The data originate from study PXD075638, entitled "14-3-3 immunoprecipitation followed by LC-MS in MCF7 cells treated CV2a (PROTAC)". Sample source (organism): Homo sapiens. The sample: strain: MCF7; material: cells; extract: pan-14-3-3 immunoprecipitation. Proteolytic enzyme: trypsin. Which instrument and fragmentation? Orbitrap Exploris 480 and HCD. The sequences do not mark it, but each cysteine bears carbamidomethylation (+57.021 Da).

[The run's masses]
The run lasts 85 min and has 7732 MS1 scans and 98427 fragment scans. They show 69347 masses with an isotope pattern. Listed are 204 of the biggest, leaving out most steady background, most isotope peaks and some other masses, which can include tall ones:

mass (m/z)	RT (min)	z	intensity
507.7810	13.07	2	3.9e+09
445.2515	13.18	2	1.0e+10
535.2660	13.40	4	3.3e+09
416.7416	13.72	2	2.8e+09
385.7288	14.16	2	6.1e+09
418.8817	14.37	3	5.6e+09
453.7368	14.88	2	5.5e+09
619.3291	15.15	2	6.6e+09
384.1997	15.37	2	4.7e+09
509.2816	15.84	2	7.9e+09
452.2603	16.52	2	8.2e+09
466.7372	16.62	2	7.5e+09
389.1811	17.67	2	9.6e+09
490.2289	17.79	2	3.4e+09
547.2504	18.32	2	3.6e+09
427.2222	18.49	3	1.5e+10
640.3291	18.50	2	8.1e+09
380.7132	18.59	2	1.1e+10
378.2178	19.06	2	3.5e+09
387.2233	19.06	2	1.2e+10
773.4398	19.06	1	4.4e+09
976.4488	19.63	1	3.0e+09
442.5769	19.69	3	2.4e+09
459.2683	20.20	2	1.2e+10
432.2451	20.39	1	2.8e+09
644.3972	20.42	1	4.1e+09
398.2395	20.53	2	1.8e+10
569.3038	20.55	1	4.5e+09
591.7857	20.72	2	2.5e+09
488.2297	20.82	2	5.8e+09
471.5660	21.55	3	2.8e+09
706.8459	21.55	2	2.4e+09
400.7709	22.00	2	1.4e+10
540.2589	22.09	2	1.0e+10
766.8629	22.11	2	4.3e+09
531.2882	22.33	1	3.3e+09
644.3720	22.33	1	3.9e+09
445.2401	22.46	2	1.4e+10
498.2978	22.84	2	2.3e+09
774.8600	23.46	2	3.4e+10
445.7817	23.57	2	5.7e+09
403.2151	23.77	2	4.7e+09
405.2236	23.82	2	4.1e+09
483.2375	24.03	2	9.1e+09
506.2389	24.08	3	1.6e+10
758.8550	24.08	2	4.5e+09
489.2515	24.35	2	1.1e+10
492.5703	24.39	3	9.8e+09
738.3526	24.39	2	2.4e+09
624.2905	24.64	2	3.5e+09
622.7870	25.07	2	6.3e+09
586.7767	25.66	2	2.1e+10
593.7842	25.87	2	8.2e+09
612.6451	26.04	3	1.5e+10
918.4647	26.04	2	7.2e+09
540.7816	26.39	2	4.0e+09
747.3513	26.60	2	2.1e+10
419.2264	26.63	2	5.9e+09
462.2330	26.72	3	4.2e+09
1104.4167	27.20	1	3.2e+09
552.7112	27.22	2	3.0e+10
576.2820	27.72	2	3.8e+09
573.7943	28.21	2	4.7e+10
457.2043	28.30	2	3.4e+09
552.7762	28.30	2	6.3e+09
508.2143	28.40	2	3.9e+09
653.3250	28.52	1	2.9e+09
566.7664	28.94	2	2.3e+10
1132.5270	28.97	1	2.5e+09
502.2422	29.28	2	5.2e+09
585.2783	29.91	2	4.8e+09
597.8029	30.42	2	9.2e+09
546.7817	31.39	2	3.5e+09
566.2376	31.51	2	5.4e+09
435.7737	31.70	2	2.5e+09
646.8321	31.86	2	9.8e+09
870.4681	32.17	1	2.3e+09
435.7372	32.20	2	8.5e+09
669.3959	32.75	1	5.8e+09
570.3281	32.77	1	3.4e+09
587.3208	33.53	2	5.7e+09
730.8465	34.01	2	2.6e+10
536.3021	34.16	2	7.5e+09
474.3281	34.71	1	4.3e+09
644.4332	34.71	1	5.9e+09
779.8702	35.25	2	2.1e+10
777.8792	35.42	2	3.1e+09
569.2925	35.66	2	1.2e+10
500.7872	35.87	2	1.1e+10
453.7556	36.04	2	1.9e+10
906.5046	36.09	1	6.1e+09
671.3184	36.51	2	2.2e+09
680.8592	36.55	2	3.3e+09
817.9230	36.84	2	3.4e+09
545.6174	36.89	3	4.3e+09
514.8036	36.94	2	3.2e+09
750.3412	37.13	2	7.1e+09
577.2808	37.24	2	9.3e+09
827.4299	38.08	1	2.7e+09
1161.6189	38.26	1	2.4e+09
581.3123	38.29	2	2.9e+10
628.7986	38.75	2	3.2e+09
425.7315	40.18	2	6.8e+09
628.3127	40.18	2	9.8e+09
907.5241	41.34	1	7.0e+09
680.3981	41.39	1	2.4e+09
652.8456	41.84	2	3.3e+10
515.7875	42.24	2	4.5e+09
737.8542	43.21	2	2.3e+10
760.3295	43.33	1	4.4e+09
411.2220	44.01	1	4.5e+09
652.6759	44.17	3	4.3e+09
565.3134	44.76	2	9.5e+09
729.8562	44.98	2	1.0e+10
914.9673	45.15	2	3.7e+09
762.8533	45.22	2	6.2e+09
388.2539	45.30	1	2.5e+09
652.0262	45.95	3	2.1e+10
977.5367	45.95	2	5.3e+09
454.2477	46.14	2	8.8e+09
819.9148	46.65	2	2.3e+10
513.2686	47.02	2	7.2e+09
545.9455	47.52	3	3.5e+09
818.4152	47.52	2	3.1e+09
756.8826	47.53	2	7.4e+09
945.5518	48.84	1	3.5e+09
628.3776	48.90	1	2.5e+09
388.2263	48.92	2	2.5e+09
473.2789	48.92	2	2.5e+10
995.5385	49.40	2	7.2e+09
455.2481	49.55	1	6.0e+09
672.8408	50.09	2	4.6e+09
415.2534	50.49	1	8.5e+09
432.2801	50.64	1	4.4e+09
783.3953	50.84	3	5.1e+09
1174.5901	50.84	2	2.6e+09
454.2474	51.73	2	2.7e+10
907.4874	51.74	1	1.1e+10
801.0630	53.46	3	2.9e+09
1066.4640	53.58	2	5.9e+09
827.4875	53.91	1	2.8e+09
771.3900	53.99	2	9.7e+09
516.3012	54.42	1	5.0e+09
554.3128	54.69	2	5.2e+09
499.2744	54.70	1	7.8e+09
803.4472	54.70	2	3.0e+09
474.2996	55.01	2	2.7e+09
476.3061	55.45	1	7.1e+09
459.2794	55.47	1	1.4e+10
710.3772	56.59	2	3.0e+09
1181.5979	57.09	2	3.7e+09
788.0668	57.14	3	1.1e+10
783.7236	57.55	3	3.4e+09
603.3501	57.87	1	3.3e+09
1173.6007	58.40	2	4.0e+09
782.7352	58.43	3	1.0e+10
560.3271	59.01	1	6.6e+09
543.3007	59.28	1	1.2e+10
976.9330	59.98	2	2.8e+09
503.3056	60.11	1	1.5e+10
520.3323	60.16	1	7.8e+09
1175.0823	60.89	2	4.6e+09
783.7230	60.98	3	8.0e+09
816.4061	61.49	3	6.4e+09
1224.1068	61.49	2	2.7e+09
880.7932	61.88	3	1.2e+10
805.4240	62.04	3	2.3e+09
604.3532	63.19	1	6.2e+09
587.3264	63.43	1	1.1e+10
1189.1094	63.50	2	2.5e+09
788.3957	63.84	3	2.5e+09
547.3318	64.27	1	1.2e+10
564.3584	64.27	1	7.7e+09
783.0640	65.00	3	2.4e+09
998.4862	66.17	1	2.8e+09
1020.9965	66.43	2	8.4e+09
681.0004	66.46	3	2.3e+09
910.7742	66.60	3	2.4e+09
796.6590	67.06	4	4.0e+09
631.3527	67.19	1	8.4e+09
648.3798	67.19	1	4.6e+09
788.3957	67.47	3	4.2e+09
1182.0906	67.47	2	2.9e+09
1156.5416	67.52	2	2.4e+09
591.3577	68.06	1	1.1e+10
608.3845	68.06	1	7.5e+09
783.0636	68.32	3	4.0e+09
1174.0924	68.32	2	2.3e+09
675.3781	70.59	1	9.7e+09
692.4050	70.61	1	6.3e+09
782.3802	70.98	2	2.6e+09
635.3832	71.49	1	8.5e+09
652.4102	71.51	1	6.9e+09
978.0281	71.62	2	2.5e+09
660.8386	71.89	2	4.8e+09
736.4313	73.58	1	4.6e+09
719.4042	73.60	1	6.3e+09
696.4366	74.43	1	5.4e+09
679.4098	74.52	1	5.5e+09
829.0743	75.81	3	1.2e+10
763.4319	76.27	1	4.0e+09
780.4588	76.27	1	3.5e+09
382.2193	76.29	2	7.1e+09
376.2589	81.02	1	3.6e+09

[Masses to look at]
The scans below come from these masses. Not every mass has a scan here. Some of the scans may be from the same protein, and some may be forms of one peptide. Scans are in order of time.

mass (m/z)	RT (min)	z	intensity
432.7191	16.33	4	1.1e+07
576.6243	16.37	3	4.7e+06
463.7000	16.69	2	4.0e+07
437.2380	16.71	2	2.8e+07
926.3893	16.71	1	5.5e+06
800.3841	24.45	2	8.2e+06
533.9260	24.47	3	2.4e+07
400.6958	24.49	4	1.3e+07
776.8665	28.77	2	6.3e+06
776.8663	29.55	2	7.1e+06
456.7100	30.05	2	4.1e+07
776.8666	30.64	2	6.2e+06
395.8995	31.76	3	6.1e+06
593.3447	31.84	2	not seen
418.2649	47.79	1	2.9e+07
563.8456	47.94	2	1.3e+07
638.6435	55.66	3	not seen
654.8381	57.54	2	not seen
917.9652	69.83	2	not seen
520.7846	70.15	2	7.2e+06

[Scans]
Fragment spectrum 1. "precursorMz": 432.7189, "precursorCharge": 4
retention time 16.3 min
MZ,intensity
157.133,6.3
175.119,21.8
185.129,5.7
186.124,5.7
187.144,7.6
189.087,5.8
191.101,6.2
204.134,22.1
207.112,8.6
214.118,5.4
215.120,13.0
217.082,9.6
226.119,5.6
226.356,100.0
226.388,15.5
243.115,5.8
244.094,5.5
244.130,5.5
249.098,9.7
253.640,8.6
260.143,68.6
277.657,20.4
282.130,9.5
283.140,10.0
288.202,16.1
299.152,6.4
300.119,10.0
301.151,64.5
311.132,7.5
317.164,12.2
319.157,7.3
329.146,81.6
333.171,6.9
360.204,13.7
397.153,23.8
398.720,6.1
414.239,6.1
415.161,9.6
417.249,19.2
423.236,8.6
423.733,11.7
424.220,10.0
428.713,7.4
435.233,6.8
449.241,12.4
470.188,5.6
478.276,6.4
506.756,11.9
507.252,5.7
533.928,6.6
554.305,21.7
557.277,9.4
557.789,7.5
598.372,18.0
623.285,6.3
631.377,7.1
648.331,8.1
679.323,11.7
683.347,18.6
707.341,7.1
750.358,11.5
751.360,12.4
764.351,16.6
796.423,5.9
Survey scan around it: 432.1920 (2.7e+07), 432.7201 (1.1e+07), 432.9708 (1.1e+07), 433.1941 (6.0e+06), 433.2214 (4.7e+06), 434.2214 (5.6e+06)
Proposed peptides:
* KDQDKTDTLEHELR, secure
Protein: Tax1-binding protein 1 (TAX1BP1, Q86VP1)
Peaks accounted for: 175.12 -> y1, 226.12 -> b2-H2O, 244.13 -> b2, 277.66 -> y4++, 288.20 -> y2, 299.15 -> b5-H2O++, 333.17 -> y5-H2O++, 398.72 -> y6++, 417.25 -> y3, 449.24 -> y7++, 470.19 -> b4-NH3, 506.76 -> y8++, 533.93 -> y13+++, 554.31 -> y4, 557.28 -> y9++, 683.35 -> y5, 796.42 -> y6

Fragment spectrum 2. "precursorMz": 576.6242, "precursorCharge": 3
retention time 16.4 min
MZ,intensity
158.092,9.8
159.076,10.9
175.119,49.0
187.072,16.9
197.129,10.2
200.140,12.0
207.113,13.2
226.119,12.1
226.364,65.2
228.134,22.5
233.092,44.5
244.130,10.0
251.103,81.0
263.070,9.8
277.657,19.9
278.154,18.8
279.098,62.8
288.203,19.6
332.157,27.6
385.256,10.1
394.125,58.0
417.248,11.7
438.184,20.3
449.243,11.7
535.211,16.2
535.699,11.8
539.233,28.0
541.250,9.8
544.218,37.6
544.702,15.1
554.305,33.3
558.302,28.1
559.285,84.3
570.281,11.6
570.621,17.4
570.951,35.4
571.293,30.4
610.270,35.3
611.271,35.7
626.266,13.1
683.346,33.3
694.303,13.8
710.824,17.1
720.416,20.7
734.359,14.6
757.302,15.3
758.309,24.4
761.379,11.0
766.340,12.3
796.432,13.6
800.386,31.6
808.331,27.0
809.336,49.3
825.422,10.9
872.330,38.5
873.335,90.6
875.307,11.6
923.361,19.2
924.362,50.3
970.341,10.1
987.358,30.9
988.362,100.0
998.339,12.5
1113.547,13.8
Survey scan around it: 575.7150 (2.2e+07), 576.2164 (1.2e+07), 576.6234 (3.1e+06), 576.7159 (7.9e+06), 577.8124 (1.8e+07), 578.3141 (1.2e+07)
The same neutral mass as scan 1, at another charge and at about the same time. The peaks in common include scan 1's y1, y2, y3, y4, y4++, y5, y6 and y7++.
Proposed peptides:
* KDQDKTDTLEHELR, secure
Protein: Tax1-binding protein 1 (TAX1BP1, Q86VP1)
Peaks accounted for: 158.09 -> y1-NH3, 175.12 -> y1, 226.12 -> b2-H2O, 244.13 -> b2, 277.66 -> y4++, 288.20 -> y2, 417.25 -> y3, 449.24 -> y7++, 554.31 -> y4, 570.62 -> parent-H2O+++, 570.95 -> parent-NH3+++, 683.35 -> y5, 734.36 -> y12-NH3++, 796.43 -> y6, 800.39 -> y13++, 1113.55 -> y9
Probable co-eluting peptide: YDDM[Oxidation]ATCMK, charge 2, m/z 575.71; its peaks: 278.15 -> y2, 279.10 -> b2, 394.13 -> b3, 438.18 -> y3, 539.23 -> y4, 610.27 -> y5, 757.30 -> y6, 872.33 -> y7, 987.36 -> y8

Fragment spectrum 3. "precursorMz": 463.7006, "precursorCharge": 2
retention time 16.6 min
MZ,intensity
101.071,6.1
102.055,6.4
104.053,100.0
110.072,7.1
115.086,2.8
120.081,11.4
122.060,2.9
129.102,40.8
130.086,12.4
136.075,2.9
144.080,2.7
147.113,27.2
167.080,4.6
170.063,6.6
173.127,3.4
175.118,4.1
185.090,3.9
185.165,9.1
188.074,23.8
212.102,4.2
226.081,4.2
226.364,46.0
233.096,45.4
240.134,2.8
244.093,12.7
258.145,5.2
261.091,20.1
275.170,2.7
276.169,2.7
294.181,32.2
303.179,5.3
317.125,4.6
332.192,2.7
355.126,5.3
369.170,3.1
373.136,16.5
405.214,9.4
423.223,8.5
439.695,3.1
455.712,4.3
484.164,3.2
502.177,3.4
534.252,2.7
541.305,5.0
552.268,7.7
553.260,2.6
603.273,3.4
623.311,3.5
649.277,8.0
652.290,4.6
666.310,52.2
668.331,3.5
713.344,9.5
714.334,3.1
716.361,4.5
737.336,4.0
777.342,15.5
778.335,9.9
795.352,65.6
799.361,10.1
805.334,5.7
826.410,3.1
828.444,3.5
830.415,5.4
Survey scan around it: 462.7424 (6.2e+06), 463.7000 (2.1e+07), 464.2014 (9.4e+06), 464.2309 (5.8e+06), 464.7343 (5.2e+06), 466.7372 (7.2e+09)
Proposed peptides:
* MENEEFK, secure
Protein: Tax1-binding protein 1 (TAX1BP1, Q86VP1)
Peaks accounted for: 102.06 -> immonium E, 104.05 -> immonium M, 120.08 -> immonium F, 129.10 -> y1-H2O, 130.09 -> y1-NH3, 147.11 -> y1, 226.08 -> int. EN-H2O, 233.10 -> a2, 244.09 -> int. EN, 261.09 -> b2, 276.17 -> y2-H2O, 294.18 -> y2, 355.13 -> int. ENE-H2O, 373.14 -> int. ENE, 405.21 -> y3-H2O, 423.22 -> y3, 502.18 -> int. ENEE, 534.25 -> y4-H2O, 552.27 -> y4, 649.28 -> y5-NH3, 666.31 -> y5, 777.34 -> y6-H2O, 795.35 -> y6

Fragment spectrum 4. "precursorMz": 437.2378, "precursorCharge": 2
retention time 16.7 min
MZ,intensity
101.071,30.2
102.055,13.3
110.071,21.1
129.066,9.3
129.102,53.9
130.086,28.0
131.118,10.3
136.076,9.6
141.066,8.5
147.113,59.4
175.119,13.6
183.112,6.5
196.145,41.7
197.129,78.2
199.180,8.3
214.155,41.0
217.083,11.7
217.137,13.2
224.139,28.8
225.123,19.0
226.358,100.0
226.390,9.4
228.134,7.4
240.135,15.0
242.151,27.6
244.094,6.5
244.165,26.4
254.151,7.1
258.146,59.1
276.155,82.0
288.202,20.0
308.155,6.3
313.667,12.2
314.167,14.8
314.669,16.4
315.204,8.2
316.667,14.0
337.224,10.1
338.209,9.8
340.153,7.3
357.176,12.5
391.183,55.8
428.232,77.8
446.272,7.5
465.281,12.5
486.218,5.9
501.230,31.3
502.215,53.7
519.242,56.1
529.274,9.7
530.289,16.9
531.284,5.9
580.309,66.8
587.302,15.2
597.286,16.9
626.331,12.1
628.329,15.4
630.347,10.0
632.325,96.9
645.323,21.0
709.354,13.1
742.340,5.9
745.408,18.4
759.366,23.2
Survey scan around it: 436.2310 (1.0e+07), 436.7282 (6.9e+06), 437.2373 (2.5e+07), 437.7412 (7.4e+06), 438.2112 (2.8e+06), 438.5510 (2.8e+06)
Proposed peptides:
* QLLQDEK, secure
Protein: Tax1-binding protein 1 (TAX1BP1, Q86VP1)
Peaks accounted for: 101.07 -> a1, 102.06 -> immonium E, 129.10 -> y1-H2O, 130.09 -> y1-NH3, 147.11 -> y1, 214.16 -> a2, 224.14 -> b2-H2O, 225.12 -> b2-NH3, 242.15 -> b2, 244.09 -> int. QD, 258.15 -> y2-H2O, 276.16 -> y2, 308.16 -> y5-NH3++, 316.67 -> y5++, 337.22 -> b3-H2O, 338.21 -> b3-NH3, 357.18 -> int. LQD, 391.18 -> y3, 428.23 -> parent-H2O++, 465.28 -> b4-H2O, 486.22 -> int. LQDE, 501.23 -> y4-H2O, 502.22 -> y4-NH3, 519.24 -> y4, 580.31 -> b5-H2O, 632.33 -> y5, 709.35 -> b6-H2O, 745.41 -> y6

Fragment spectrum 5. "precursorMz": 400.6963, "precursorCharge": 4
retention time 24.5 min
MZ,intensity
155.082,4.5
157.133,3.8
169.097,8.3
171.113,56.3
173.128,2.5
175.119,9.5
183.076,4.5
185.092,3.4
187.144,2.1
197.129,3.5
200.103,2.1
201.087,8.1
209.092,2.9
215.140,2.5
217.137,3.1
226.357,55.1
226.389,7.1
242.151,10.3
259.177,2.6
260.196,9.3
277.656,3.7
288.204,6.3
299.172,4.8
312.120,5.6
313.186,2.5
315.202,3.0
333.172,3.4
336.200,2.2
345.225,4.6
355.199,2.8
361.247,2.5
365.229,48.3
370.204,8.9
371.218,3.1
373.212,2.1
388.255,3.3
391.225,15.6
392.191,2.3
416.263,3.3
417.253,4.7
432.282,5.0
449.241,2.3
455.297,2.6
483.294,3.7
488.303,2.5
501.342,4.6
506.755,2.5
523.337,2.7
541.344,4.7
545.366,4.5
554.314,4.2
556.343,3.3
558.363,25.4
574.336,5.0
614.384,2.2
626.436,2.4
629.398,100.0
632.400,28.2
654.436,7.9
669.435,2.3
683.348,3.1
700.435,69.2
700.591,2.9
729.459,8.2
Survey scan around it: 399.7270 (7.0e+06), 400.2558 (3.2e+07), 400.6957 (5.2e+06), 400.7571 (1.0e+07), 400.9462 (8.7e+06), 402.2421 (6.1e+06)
Compared with scan 1, this peptide measures about 128.09 Da lighter. Recurring here: scan 1's y1, y2, y3, y4, y4++, y5, y7++ and y8++.
Proposed peptides:
* DQDKTDTLEHELR, probable
Protein: Tax1-binding protein 1 (TAX1BP1, Q86VP1)
Peaks accounted for: 175.12 -> y1, 277.66 -> y4++, 288.20 -> y2, 333.17 -> y5-H2O++, 417.25 -> y3, 449.24 -> y7++, 506.76 -> y8++, 554.31 -> y4, 683.35 -> y5
Probable co-eluting peptide: VAAGLQIK, charge 2, m/z 400.26; its peaks: 171.11 -> b2, 242.15 -> b3, 260.20 -> y2, 299.17 -> b4, 388.26 -> y3, 501.34 -> y4, 558.36 -> y5, 629.40 -> y6, 700.44 -> y7

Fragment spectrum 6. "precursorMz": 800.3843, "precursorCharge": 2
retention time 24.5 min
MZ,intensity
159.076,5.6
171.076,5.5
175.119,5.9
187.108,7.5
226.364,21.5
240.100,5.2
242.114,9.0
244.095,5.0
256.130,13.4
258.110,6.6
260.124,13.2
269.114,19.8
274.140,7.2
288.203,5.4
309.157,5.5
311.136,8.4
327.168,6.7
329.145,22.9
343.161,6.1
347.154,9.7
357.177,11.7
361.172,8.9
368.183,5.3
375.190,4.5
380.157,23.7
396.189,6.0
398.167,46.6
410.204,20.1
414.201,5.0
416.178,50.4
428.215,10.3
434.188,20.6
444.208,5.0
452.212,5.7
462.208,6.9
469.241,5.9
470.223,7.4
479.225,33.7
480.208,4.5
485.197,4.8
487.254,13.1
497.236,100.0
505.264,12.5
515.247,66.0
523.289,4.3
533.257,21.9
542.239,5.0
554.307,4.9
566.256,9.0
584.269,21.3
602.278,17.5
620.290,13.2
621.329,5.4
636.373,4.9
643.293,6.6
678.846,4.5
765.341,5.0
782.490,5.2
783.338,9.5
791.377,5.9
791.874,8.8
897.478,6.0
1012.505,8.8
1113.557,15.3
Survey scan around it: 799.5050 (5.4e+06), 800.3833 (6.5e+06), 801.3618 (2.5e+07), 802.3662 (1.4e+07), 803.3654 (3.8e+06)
The same neutral mass as scan 5, in a different charge state and at about the same time. Shared peaks include scan 5's y1, y2 and y4.
Proposed peptides:
* DQDKTDTLEHELR, probable
Protein: Tax1-binding protein 1 (TAX1BP1, Q86VP1)
Peaks accounted for: 175.12 -> y1, 244.10 -> b2, 288.20 -> y2, 554.31 -> y4, 621.33 -> y10++, 678.85 -> y11++, 791.38 -> parent-H2O++, 791.87 -> parent-NH3++, 897.48 -> y7, 1012.51 -> y8, 1113.56 -> y9

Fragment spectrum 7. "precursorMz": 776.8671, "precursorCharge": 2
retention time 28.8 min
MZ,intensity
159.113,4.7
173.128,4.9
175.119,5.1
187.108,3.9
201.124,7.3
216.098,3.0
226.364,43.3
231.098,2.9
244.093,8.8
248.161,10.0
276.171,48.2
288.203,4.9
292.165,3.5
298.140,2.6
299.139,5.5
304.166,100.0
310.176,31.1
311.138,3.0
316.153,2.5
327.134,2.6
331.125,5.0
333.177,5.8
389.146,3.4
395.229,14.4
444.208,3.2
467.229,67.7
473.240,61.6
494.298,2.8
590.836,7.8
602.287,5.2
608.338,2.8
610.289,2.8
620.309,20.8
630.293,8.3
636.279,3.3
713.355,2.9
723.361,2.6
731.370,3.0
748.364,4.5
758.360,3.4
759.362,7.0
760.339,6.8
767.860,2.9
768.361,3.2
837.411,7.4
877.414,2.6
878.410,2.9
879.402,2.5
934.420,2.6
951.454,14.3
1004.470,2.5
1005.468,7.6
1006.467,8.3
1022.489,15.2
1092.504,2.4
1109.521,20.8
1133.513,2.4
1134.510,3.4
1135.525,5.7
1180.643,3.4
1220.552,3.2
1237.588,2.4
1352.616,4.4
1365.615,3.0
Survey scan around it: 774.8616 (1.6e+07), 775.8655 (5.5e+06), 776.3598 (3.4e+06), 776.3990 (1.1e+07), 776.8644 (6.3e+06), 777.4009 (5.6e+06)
Proposed peptides:
* LSDQSANNN[Deamidated]NVFTK, probable
* LSDQSANN[Deamidated]NNVFTK, outside chance
* LSDQSANNNN[Deamidated]VFTK, outside chance
The peaks do not settle the modification site.
Protein: Tax1-binding protein 1 (TAX1BP1, Q86VP1)
Fragments explained for the leading candidate: 173.13 -> a2, 201.12 -> b2, 248.16 -> y2, 298.14 -> b3-H2O, 316.15 -> b3, 331.13 -> int. SDQ, 395.23 -> y3, 444.21 -> b4, 467.23 -> y8-H2O++, 494.30 -> y4, 602.29 -> b6, 608.34 -> y5, 610.29 -> y11-H2O++, 723.36 -> y6, 767.86 -> parent-H2O++, 768.36 -> parent-NH3++, 837.41 -> y7, 934.42 -> y8-NH3, 951.45 -> y8, 1004.47 -> y9-H2O, 1005.47 -> y9-NH3, 1006.47 -> y9-NH3 isotope, 1022.49 -> y9, 1092.50 -> y10-NH3, 1109.52 -> y10, 1220.55 -> y11-NH3, 1237.59 -> y11, 1352.62 -> y12

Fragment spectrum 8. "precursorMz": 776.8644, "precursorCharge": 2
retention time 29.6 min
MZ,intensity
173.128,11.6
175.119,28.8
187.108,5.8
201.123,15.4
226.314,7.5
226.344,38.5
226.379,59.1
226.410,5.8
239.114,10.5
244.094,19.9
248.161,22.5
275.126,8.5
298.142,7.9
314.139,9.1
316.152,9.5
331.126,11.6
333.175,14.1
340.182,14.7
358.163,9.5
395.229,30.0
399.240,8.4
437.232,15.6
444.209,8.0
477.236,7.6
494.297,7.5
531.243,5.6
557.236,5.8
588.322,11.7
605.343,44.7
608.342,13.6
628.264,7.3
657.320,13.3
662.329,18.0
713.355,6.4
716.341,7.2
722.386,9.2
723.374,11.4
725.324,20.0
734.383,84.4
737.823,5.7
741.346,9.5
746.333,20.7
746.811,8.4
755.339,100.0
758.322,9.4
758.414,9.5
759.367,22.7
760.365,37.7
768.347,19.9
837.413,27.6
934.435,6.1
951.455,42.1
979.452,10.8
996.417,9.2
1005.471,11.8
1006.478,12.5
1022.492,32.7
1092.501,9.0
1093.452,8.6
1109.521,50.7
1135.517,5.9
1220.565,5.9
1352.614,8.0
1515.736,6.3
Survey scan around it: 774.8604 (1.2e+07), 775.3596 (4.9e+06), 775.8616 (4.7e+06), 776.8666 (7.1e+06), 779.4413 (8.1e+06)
The same precursor as scan 7. The peaks in common include scan 7's y4, y5, y6, y7, y8, y9, y10 and y12.
Proposed peptides:
* LSDQSANNN[Deamidated]NVFTK, uncertain
* LSDQSANN[Deamidated]NNVFTK, uncertain
The peaks do not settle the modification site.
Protein: Tax1-binding protein 1 (TAX1BP1, Q86VP1)
Fragments explained for the leading candidate: 173.13 -> a2, 201.12 -> b2, 248.16 -> y2, 298.14 -> b3-H2O, 316.15 -> b3, 331.13 -> int. SDQ, 395.23 -> y3, 444.21 -> b4, 494.30 -> y4, 531.24 -> b5, 608.34 -> y5, 723.37 -> y6, 768.35 -> parent-NH3++, 837.41 -> y7, 934.44 -> y8-NH3, 951.46 -> y8, 1005.47 -> y9-NH3, 1006.48 -> y9-NH3 isotope, 1022.49 -> y9, 1092.50 -> y10-NH3, 1109.52 -> y10, 1220.57 -> y11-NH3, 1352.61 -> y12

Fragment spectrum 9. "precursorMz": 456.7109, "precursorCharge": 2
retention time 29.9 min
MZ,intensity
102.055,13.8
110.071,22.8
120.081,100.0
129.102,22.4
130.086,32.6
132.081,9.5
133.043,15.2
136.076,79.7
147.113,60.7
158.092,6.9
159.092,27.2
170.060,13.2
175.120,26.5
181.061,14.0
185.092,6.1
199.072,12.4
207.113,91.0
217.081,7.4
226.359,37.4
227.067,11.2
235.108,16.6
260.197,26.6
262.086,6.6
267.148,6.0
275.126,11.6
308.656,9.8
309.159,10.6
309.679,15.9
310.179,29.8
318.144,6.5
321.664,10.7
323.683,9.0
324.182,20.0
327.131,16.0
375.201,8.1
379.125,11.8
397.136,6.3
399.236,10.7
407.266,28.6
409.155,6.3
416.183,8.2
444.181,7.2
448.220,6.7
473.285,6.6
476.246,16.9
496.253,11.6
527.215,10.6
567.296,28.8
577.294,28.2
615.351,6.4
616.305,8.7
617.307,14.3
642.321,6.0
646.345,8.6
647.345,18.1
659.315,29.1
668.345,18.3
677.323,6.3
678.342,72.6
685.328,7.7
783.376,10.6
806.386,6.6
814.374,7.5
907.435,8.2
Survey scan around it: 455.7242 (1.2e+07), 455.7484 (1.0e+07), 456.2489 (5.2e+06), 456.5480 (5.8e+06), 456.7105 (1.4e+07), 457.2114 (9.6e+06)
Proposed peptides:
* EDTCFLK, secure
Protein: Tax1-binding protein 1 (TAX1BP1, Q86VP1)
Peaks accounted for: 102.06 -> a1, 120.08 -> immonium F, 129.10 -> y1-H2O, 130.09 -> y1-NH3, 133.04 -> immonium C(cam), 147.11 -> y1, 217.08 -> a2, 227.07 -> b2-H2O, 260.20 -> y2, 407.27 -> y3, 409.16 -> int. TCF, 567.30 -> y4, 668.35 -> y5, 783.38 -> y6

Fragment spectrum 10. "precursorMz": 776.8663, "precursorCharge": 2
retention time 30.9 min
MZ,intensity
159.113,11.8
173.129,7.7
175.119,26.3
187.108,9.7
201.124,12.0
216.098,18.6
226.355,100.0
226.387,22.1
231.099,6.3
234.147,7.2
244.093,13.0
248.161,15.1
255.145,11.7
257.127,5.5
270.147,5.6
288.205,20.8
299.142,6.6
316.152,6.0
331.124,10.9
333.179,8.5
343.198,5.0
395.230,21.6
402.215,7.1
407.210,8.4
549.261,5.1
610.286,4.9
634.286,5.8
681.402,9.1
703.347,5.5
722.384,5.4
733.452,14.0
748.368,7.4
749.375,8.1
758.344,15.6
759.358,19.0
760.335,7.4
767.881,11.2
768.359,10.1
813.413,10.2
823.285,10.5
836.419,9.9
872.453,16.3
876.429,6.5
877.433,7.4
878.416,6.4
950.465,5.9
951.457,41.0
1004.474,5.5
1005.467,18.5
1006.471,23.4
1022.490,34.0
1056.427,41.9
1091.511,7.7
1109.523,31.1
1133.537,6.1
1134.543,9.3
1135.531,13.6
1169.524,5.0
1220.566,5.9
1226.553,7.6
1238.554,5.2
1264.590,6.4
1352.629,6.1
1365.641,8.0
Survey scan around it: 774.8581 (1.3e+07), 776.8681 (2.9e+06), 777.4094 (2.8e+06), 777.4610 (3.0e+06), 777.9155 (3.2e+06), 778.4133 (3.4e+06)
Same precursor as scan 7, but 2 min later. A modification may sit on another residue here, which would move the fragments between the two sites. Recurring here: scan 7's b2, b3, y2, y3, y8, y9 and y10.
Proposed peptides:
* LSDQSAN[Deamidated]NNNVFTK, favoured
* LSDQSANN[Deamidated]NNVFTK, outside chance
The peaks do not settle the modification site.
Protein: Tax1-binding protein 1 (TAX1BP1, Q86VP1)
Fragments explained for the leading candidate: 173.13 -> a2, 201.12 -> b2, 248.16 -> y2, 316.15 -> b3, 331.12 -> int. SDQ, 395.23 -> y3, 610.29 -> y11-H2O++, 722.38 -> y6, 768.36 -> parent-NH3++, 836.42 -> y7, 951.46 -> y8, 1004.47 -> y9-H2O, 1005.47 -> y9-NH3, 1006.47 -> y9-NH3 isotope, 1022.49 -> y9, 1091.51 -> y10-H2O, 1109.52 -> y10, 1220.57 -> y11-NH3

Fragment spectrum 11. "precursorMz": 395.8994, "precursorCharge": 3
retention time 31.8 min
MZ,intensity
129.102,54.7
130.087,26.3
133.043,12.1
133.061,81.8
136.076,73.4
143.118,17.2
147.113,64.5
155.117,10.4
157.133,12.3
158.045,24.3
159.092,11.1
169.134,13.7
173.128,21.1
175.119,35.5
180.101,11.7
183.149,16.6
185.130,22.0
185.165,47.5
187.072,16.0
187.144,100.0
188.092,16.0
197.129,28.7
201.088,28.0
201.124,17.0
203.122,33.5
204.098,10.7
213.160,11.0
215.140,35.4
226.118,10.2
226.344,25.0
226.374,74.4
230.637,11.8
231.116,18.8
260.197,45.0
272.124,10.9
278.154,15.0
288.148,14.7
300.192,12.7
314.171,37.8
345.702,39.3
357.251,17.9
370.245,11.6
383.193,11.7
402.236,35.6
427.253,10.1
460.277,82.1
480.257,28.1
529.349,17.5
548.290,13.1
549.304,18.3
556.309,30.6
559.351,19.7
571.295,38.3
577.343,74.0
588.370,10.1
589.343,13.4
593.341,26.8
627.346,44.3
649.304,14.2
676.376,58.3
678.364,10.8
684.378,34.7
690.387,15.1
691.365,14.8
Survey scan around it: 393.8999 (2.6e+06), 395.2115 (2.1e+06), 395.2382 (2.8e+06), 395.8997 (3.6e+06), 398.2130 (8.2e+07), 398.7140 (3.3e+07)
Proposed peptides:
* KQLADAVAELK, secure
Protein: Tax1-binding protein 1 (TAX1BP1, Q86VP1)
Peaks accounted for: 129.10 -> y1-H2O, 130.09 -> y1-NH3, 147.11 -> y1, 260.20 -> y2, 370.25 -> b3, 460.28 -> y4, 556.31 -> b5, 593.34 -> parent++, 627.35 -> b6

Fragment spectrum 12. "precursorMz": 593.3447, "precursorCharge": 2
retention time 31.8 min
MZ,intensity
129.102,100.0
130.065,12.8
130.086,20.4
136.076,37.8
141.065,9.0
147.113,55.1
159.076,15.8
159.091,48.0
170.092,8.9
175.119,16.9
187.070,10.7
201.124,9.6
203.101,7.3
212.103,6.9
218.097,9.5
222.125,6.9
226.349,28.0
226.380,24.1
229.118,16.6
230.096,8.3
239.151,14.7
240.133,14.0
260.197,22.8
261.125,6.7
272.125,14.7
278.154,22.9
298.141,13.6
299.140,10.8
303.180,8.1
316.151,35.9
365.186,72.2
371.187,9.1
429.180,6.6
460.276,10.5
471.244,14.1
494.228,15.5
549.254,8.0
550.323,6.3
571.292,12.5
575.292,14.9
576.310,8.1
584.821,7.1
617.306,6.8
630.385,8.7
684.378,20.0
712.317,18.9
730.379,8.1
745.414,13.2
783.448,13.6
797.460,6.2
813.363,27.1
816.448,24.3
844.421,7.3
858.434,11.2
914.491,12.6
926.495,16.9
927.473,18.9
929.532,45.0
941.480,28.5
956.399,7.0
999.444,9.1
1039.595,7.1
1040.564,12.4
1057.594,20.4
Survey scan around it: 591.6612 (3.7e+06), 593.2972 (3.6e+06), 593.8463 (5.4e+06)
The same neutral mass as scan 11, at another charge and at about the same time. Shared peaks include that scan's y1, y2 and y4.
Proposed peptides:
* KQLADAVAELK, secure
Protein: Tax1-binding protein 1 (TAX1BP1, Q86VP1)
Peaks accounted for: 129.10 -> y1-H2O, 130.09 -> y1-NH3, 147.11 -> y1, 239.15 -> b2-H2O, 240.13 -> b2-NH3, 260.20 -> y2, 460.28 -> y4, 630.39 -> y6, 745.41 -> y7, 797.46 -> b8, 816.45 -> y8, 926.50 -> b9, 929.53 -> y9, 1039.60 -> b10, 1040.56 -> y10-NH3, 1057.59 -> y10

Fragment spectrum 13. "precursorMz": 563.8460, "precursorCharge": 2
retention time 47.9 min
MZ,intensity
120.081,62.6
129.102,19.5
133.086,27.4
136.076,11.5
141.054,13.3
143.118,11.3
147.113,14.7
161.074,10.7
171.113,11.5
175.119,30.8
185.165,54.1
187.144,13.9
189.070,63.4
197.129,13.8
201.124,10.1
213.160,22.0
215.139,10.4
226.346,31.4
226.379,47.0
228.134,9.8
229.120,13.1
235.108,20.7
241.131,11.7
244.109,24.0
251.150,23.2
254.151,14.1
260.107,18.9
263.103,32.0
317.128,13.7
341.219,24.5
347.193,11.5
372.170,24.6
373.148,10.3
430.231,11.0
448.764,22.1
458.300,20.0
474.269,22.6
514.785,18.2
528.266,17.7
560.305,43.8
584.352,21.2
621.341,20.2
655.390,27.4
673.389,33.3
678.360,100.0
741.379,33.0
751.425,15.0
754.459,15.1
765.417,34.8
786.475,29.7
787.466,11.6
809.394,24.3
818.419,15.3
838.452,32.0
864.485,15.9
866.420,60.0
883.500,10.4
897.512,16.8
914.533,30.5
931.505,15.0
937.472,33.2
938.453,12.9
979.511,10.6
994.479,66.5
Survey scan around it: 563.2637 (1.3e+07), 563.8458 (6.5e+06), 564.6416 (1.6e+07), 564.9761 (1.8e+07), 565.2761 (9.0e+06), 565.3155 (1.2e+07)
Proposed peptides:
* LVQLLGGVAEK, secure
Protein: Phosphatidylinositol 4-phosphate 3-kinase C2 domain-containing subunit alpha (PIK3C2A, O00443)
Peaks accounted for: 129.10 -> y1-H2O, 147.11 -> y1, 185.17 -> a2, 213.16 -> b2, 228.13 -> int. LGG, 341.22 -> b3, 347.19 -> y3, 448.76 -> y9-H2O++, 560.31 -> y6, 673.39 -> y7, 786.48 -> y8, 897.51 -> y9-NH3, 914.53 -> y9
Probable co-eluting peptide: MGAGMGFGLER, charge 2, m/z 563.26; its peaks: 175.12 -> y1, 189.07 -> b2, 260.11 -> b3, 317.13 -> b4, 474.27 -> y4, 621.34 -> y5, 678.36 -> y6, 809.39 -> y7, 866.42 -> y8, 994.48 -> y10

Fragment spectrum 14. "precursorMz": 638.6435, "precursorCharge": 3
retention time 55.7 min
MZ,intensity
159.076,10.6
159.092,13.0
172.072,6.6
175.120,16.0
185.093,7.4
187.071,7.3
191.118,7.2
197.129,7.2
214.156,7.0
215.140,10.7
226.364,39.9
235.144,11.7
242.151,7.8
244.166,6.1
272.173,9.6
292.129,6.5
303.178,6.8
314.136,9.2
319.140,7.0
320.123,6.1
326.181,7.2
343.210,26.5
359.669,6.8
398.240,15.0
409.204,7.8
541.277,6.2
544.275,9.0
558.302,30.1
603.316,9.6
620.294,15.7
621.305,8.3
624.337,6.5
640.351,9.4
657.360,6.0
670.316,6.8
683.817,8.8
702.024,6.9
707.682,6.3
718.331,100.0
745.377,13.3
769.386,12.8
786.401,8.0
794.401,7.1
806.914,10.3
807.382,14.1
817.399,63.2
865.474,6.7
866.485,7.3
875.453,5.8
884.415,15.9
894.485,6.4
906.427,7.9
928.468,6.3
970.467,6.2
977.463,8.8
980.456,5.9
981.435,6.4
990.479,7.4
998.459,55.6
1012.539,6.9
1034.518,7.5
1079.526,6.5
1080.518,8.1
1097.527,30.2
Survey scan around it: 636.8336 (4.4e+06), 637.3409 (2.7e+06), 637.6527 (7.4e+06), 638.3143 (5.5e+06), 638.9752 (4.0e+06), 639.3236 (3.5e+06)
Proposed peptides:
* VPSWGLEDNVVCSQPAR, secure
Protein: Tax1-binding protein 1 (TAX1BP1, Q86VP1)
Peaks accounted for: 159.09 -> immonium W, 175.12 -> y1, 185.09 -> int. PS, 197.13 -> b2, 326.18 -> y3-NH3, 343.21 -> y3, 359.67 -> y6++, 409.20 -> y7++, 541.28 -> y5-NH3, 558.30 -> y5, 640.35 -> b6, 718.33 -> y6, 769.39 -> b7, 807.38 -> y14-NH3++, 817.40 -> y7, 884.42 -> b8, 970.47 -> a9, 980.46 -> b9-H2O, 981.44 -> b9-NH3, 998.46 -> b9, 1079.53 -> b10-H2O, 1097.53 -> b10

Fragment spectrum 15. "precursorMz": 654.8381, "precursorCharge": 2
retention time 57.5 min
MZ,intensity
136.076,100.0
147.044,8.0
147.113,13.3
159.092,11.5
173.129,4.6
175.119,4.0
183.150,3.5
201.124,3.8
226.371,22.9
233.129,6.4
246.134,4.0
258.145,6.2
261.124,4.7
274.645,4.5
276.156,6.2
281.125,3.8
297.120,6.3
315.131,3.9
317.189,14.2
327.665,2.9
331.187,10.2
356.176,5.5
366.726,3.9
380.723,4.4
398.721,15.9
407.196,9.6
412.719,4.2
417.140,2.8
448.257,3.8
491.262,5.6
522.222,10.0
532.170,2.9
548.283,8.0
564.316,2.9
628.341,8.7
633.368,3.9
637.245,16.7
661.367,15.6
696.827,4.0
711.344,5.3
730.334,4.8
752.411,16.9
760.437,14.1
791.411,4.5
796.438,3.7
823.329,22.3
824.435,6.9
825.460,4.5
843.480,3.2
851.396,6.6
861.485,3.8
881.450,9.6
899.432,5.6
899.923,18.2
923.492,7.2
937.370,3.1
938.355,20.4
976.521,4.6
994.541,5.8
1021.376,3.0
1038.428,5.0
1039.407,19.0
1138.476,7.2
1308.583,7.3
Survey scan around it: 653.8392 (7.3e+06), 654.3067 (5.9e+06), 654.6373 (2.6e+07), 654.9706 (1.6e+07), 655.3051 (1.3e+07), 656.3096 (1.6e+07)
Proposed peptides:
* EGQIEPSFVFR, uncertain
Protein: Phosphatidylinositol 4-phosphate 3-kinase C2 domain-containing subunit alpha (PIK3C2A, O00443), if the peptide is right
Peaks accounted for: 175.12 -> y1, 297.12 -> b3-H2O, 315.13 -> b3, 752.41 -> y6, 881.45 -> y7, 976.52 -> y8-H2O, 994.54 -> y8

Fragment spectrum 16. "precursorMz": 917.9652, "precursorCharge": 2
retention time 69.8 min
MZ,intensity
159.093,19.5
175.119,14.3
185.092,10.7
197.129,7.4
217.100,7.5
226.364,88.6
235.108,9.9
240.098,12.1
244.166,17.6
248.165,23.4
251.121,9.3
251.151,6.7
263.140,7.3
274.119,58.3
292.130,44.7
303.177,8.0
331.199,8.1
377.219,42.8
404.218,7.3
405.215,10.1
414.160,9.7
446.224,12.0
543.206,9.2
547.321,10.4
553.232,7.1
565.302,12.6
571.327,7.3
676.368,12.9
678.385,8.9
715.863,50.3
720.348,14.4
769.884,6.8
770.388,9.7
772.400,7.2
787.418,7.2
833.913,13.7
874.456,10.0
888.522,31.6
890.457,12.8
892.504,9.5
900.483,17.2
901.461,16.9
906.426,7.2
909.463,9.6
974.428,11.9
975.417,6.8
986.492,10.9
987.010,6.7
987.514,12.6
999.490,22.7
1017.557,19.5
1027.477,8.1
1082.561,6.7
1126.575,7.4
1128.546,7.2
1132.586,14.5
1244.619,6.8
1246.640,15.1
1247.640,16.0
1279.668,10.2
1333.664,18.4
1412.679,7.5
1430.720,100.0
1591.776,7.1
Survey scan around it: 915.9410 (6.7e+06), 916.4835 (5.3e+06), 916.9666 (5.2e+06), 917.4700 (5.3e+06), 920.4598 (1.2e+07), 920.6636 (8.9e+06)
Proposed peptides:
* FSGLPSNDEPILSFSPK, secure
Protein: Phosphatidylinositol 4-phosphate 3-kinase C2 domain-containing subunit alpha (PIK3C2A, O00443)
Peaks accounted for: 185.09 -> int. PS, 217.10 -> b2-H2O, 235.11 -> b2, 244.17 -> y2, 274.12 -> b3-H2O, 292.13 -> b3, 331.20 -> y3, 377.22 -> a4, 405.22 -> b4, 414.16 -> int. PSND, 543.21 -> int. PSNDE, 565.30 -> y5, 678.39 -> y6, 715.86 -> y13++, 772.40 -> y14++, 888.52 -> y8, 909.46 -> parent-NH3++, 1017.56 -> y9, 1132.59 -> y10, 1246.64 -> y11, 1247.64 -> y11 isotope, 1333.66 -> y12, 1430.72 -> y13, 1591.78 -> b15

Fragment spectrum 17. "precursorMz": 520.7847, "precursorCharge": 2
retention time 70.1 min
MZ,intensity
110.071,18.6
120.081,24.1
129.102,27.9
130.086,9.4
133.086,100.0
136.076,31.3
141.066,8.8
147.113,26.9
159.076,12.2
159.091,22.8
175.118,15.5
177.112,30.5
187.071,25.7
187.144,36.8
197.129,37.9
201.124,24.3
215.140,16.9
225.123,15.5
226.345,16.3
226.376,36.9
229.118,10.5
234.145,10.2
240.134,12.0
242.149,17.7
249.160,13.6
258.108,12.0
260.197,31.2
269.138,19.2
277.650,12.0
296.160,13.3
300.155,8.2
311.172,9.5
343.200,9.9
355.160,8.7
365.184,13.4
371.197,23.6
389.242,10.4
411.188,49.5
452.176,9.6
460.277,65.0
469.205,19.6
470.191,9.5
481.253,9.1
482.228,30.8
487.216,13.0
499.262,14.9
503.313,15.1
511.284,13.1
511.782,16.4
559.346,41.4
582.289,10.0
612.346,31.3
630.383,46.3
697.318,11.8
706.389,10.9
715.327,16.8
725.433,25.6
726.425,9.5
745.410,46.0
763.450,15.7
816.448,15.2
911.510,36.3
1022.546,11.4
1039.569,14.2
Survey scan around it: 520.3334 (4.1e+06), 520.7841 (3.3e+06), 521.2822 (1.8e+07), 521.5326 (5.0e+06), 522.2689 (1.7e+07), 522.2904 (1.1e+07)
Relative to scan 12, this peptide measures about 145.12 Da lighter. Shared peaks include that scan's y1, y2, y4, y6, y7 and y8.
Proposed peptides:
* [Gln->pyro-Glu]-QLADAVAELK, secure
Protein: Tax1-binding protein 1 (TAX1BP1, Q86VP1)
Peaks accounted for: 129.10 -> y1-H2O, 130.09 -> y1-NH3, 147.11 -> y1, 197.13 -> a2, 225.12 -> b2, 242.15 -> int. AVA, 258.11 -> int. ADA, 260.20 -> y2, 296.16 -> b3, 300.16 -> int. LAD, 389.24 -> y3, 411.19 -> b4, 460.28 -> y4, 482.23 -> b5, 511.78 -> parent-H2O++, 559.35 -> y5, 630.38 -> y6, 745.41 -> y7, 816.45 -> y8
Probable co-eluting peptide: EKDNIDITLQWLIQHSK, charge 4, m/z 521.03; its peaks: 234.15 -> y2, 487.22 -> b4, 499.26 -> y4, 612.35 -> y5, 715.33 -> b6, 725.43 -> y6, 911.51 -> y7, 1039.57 -> y8

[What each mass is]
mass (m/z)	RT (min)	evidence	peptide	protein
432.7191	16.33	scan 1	KDQDKTDTLEHELR	TAX1BP1
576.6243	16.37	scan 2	KDQDKTDTLEHELR	TAX1BP1
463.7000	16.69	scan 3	MENEEFK	TAX1BP1
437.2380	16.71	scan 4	QLLQDEK	TAX1BP1
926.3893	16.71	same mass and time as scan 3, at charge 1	MENEEFK	TAX1BP1
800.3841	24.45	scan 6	DQDKTDTLEHELR	TAX1BP1
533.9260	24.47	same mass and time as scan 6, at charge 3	DQDKTDTLEHELR	TAX1BP1
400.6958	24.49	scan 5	DQDKTDTLEHELR	TAX1BP1
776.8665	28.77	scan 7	LSDQSANNN[Deamidated]NVFTK (site uncertain)	TAX1BP1
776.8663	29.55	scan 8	LSDQSANNN[Deamidated]NVFTK (site uncertain)	TAX1BP1
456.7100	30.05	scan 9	EDTCFLK	TAX1BP1
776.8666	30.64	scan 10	LSDQSAN[Deamidated]NNNVFTK (site uncertain)	TAX1BP1
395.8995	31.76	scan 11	KQLADAVAELK	TAX1BP1
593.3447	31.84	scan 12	KQLADAVAELK	TAX1BP1
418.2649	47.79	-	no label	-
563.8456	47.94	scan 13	LVQLLGGVAEK	PIK3C2A
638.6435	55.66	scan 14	VPSWGLEDNVVCSQPAR	TAX1BP1
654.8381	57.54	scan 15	EGQIEPSFVFR (only a guess)	PIK3C2A, if the peptide is right
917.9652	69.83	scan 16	FSGLPSNDEPILSFSPK	PIK3C2A
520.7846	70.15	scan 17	[Gln->pyro-Glu]-QLADAVAELK	TAX1BP1

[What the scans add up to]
- Scans 1, 2, 3, 4, 5, 6, 7, 8, 9, 10, 11, 12, 14 and 17: 9 peptides of Tax1-binding protein 1 (TAX1BP1, Q86VP1). These scans cover residues 215-221, 347-353, 403-413, 419-432, 466-479, 543-549 and 664-680 of its 789 residues.
- Scans 13 and 16: 2 peptides of Phosphatidylinositol 4-phosphate 3-kinase C2 domain-containing subunit alpha (PIK3C2A, O00443). These scans cover residues 1052-1062 and 1398-1414 of its 1686 residues. Scan 15 may belong here too.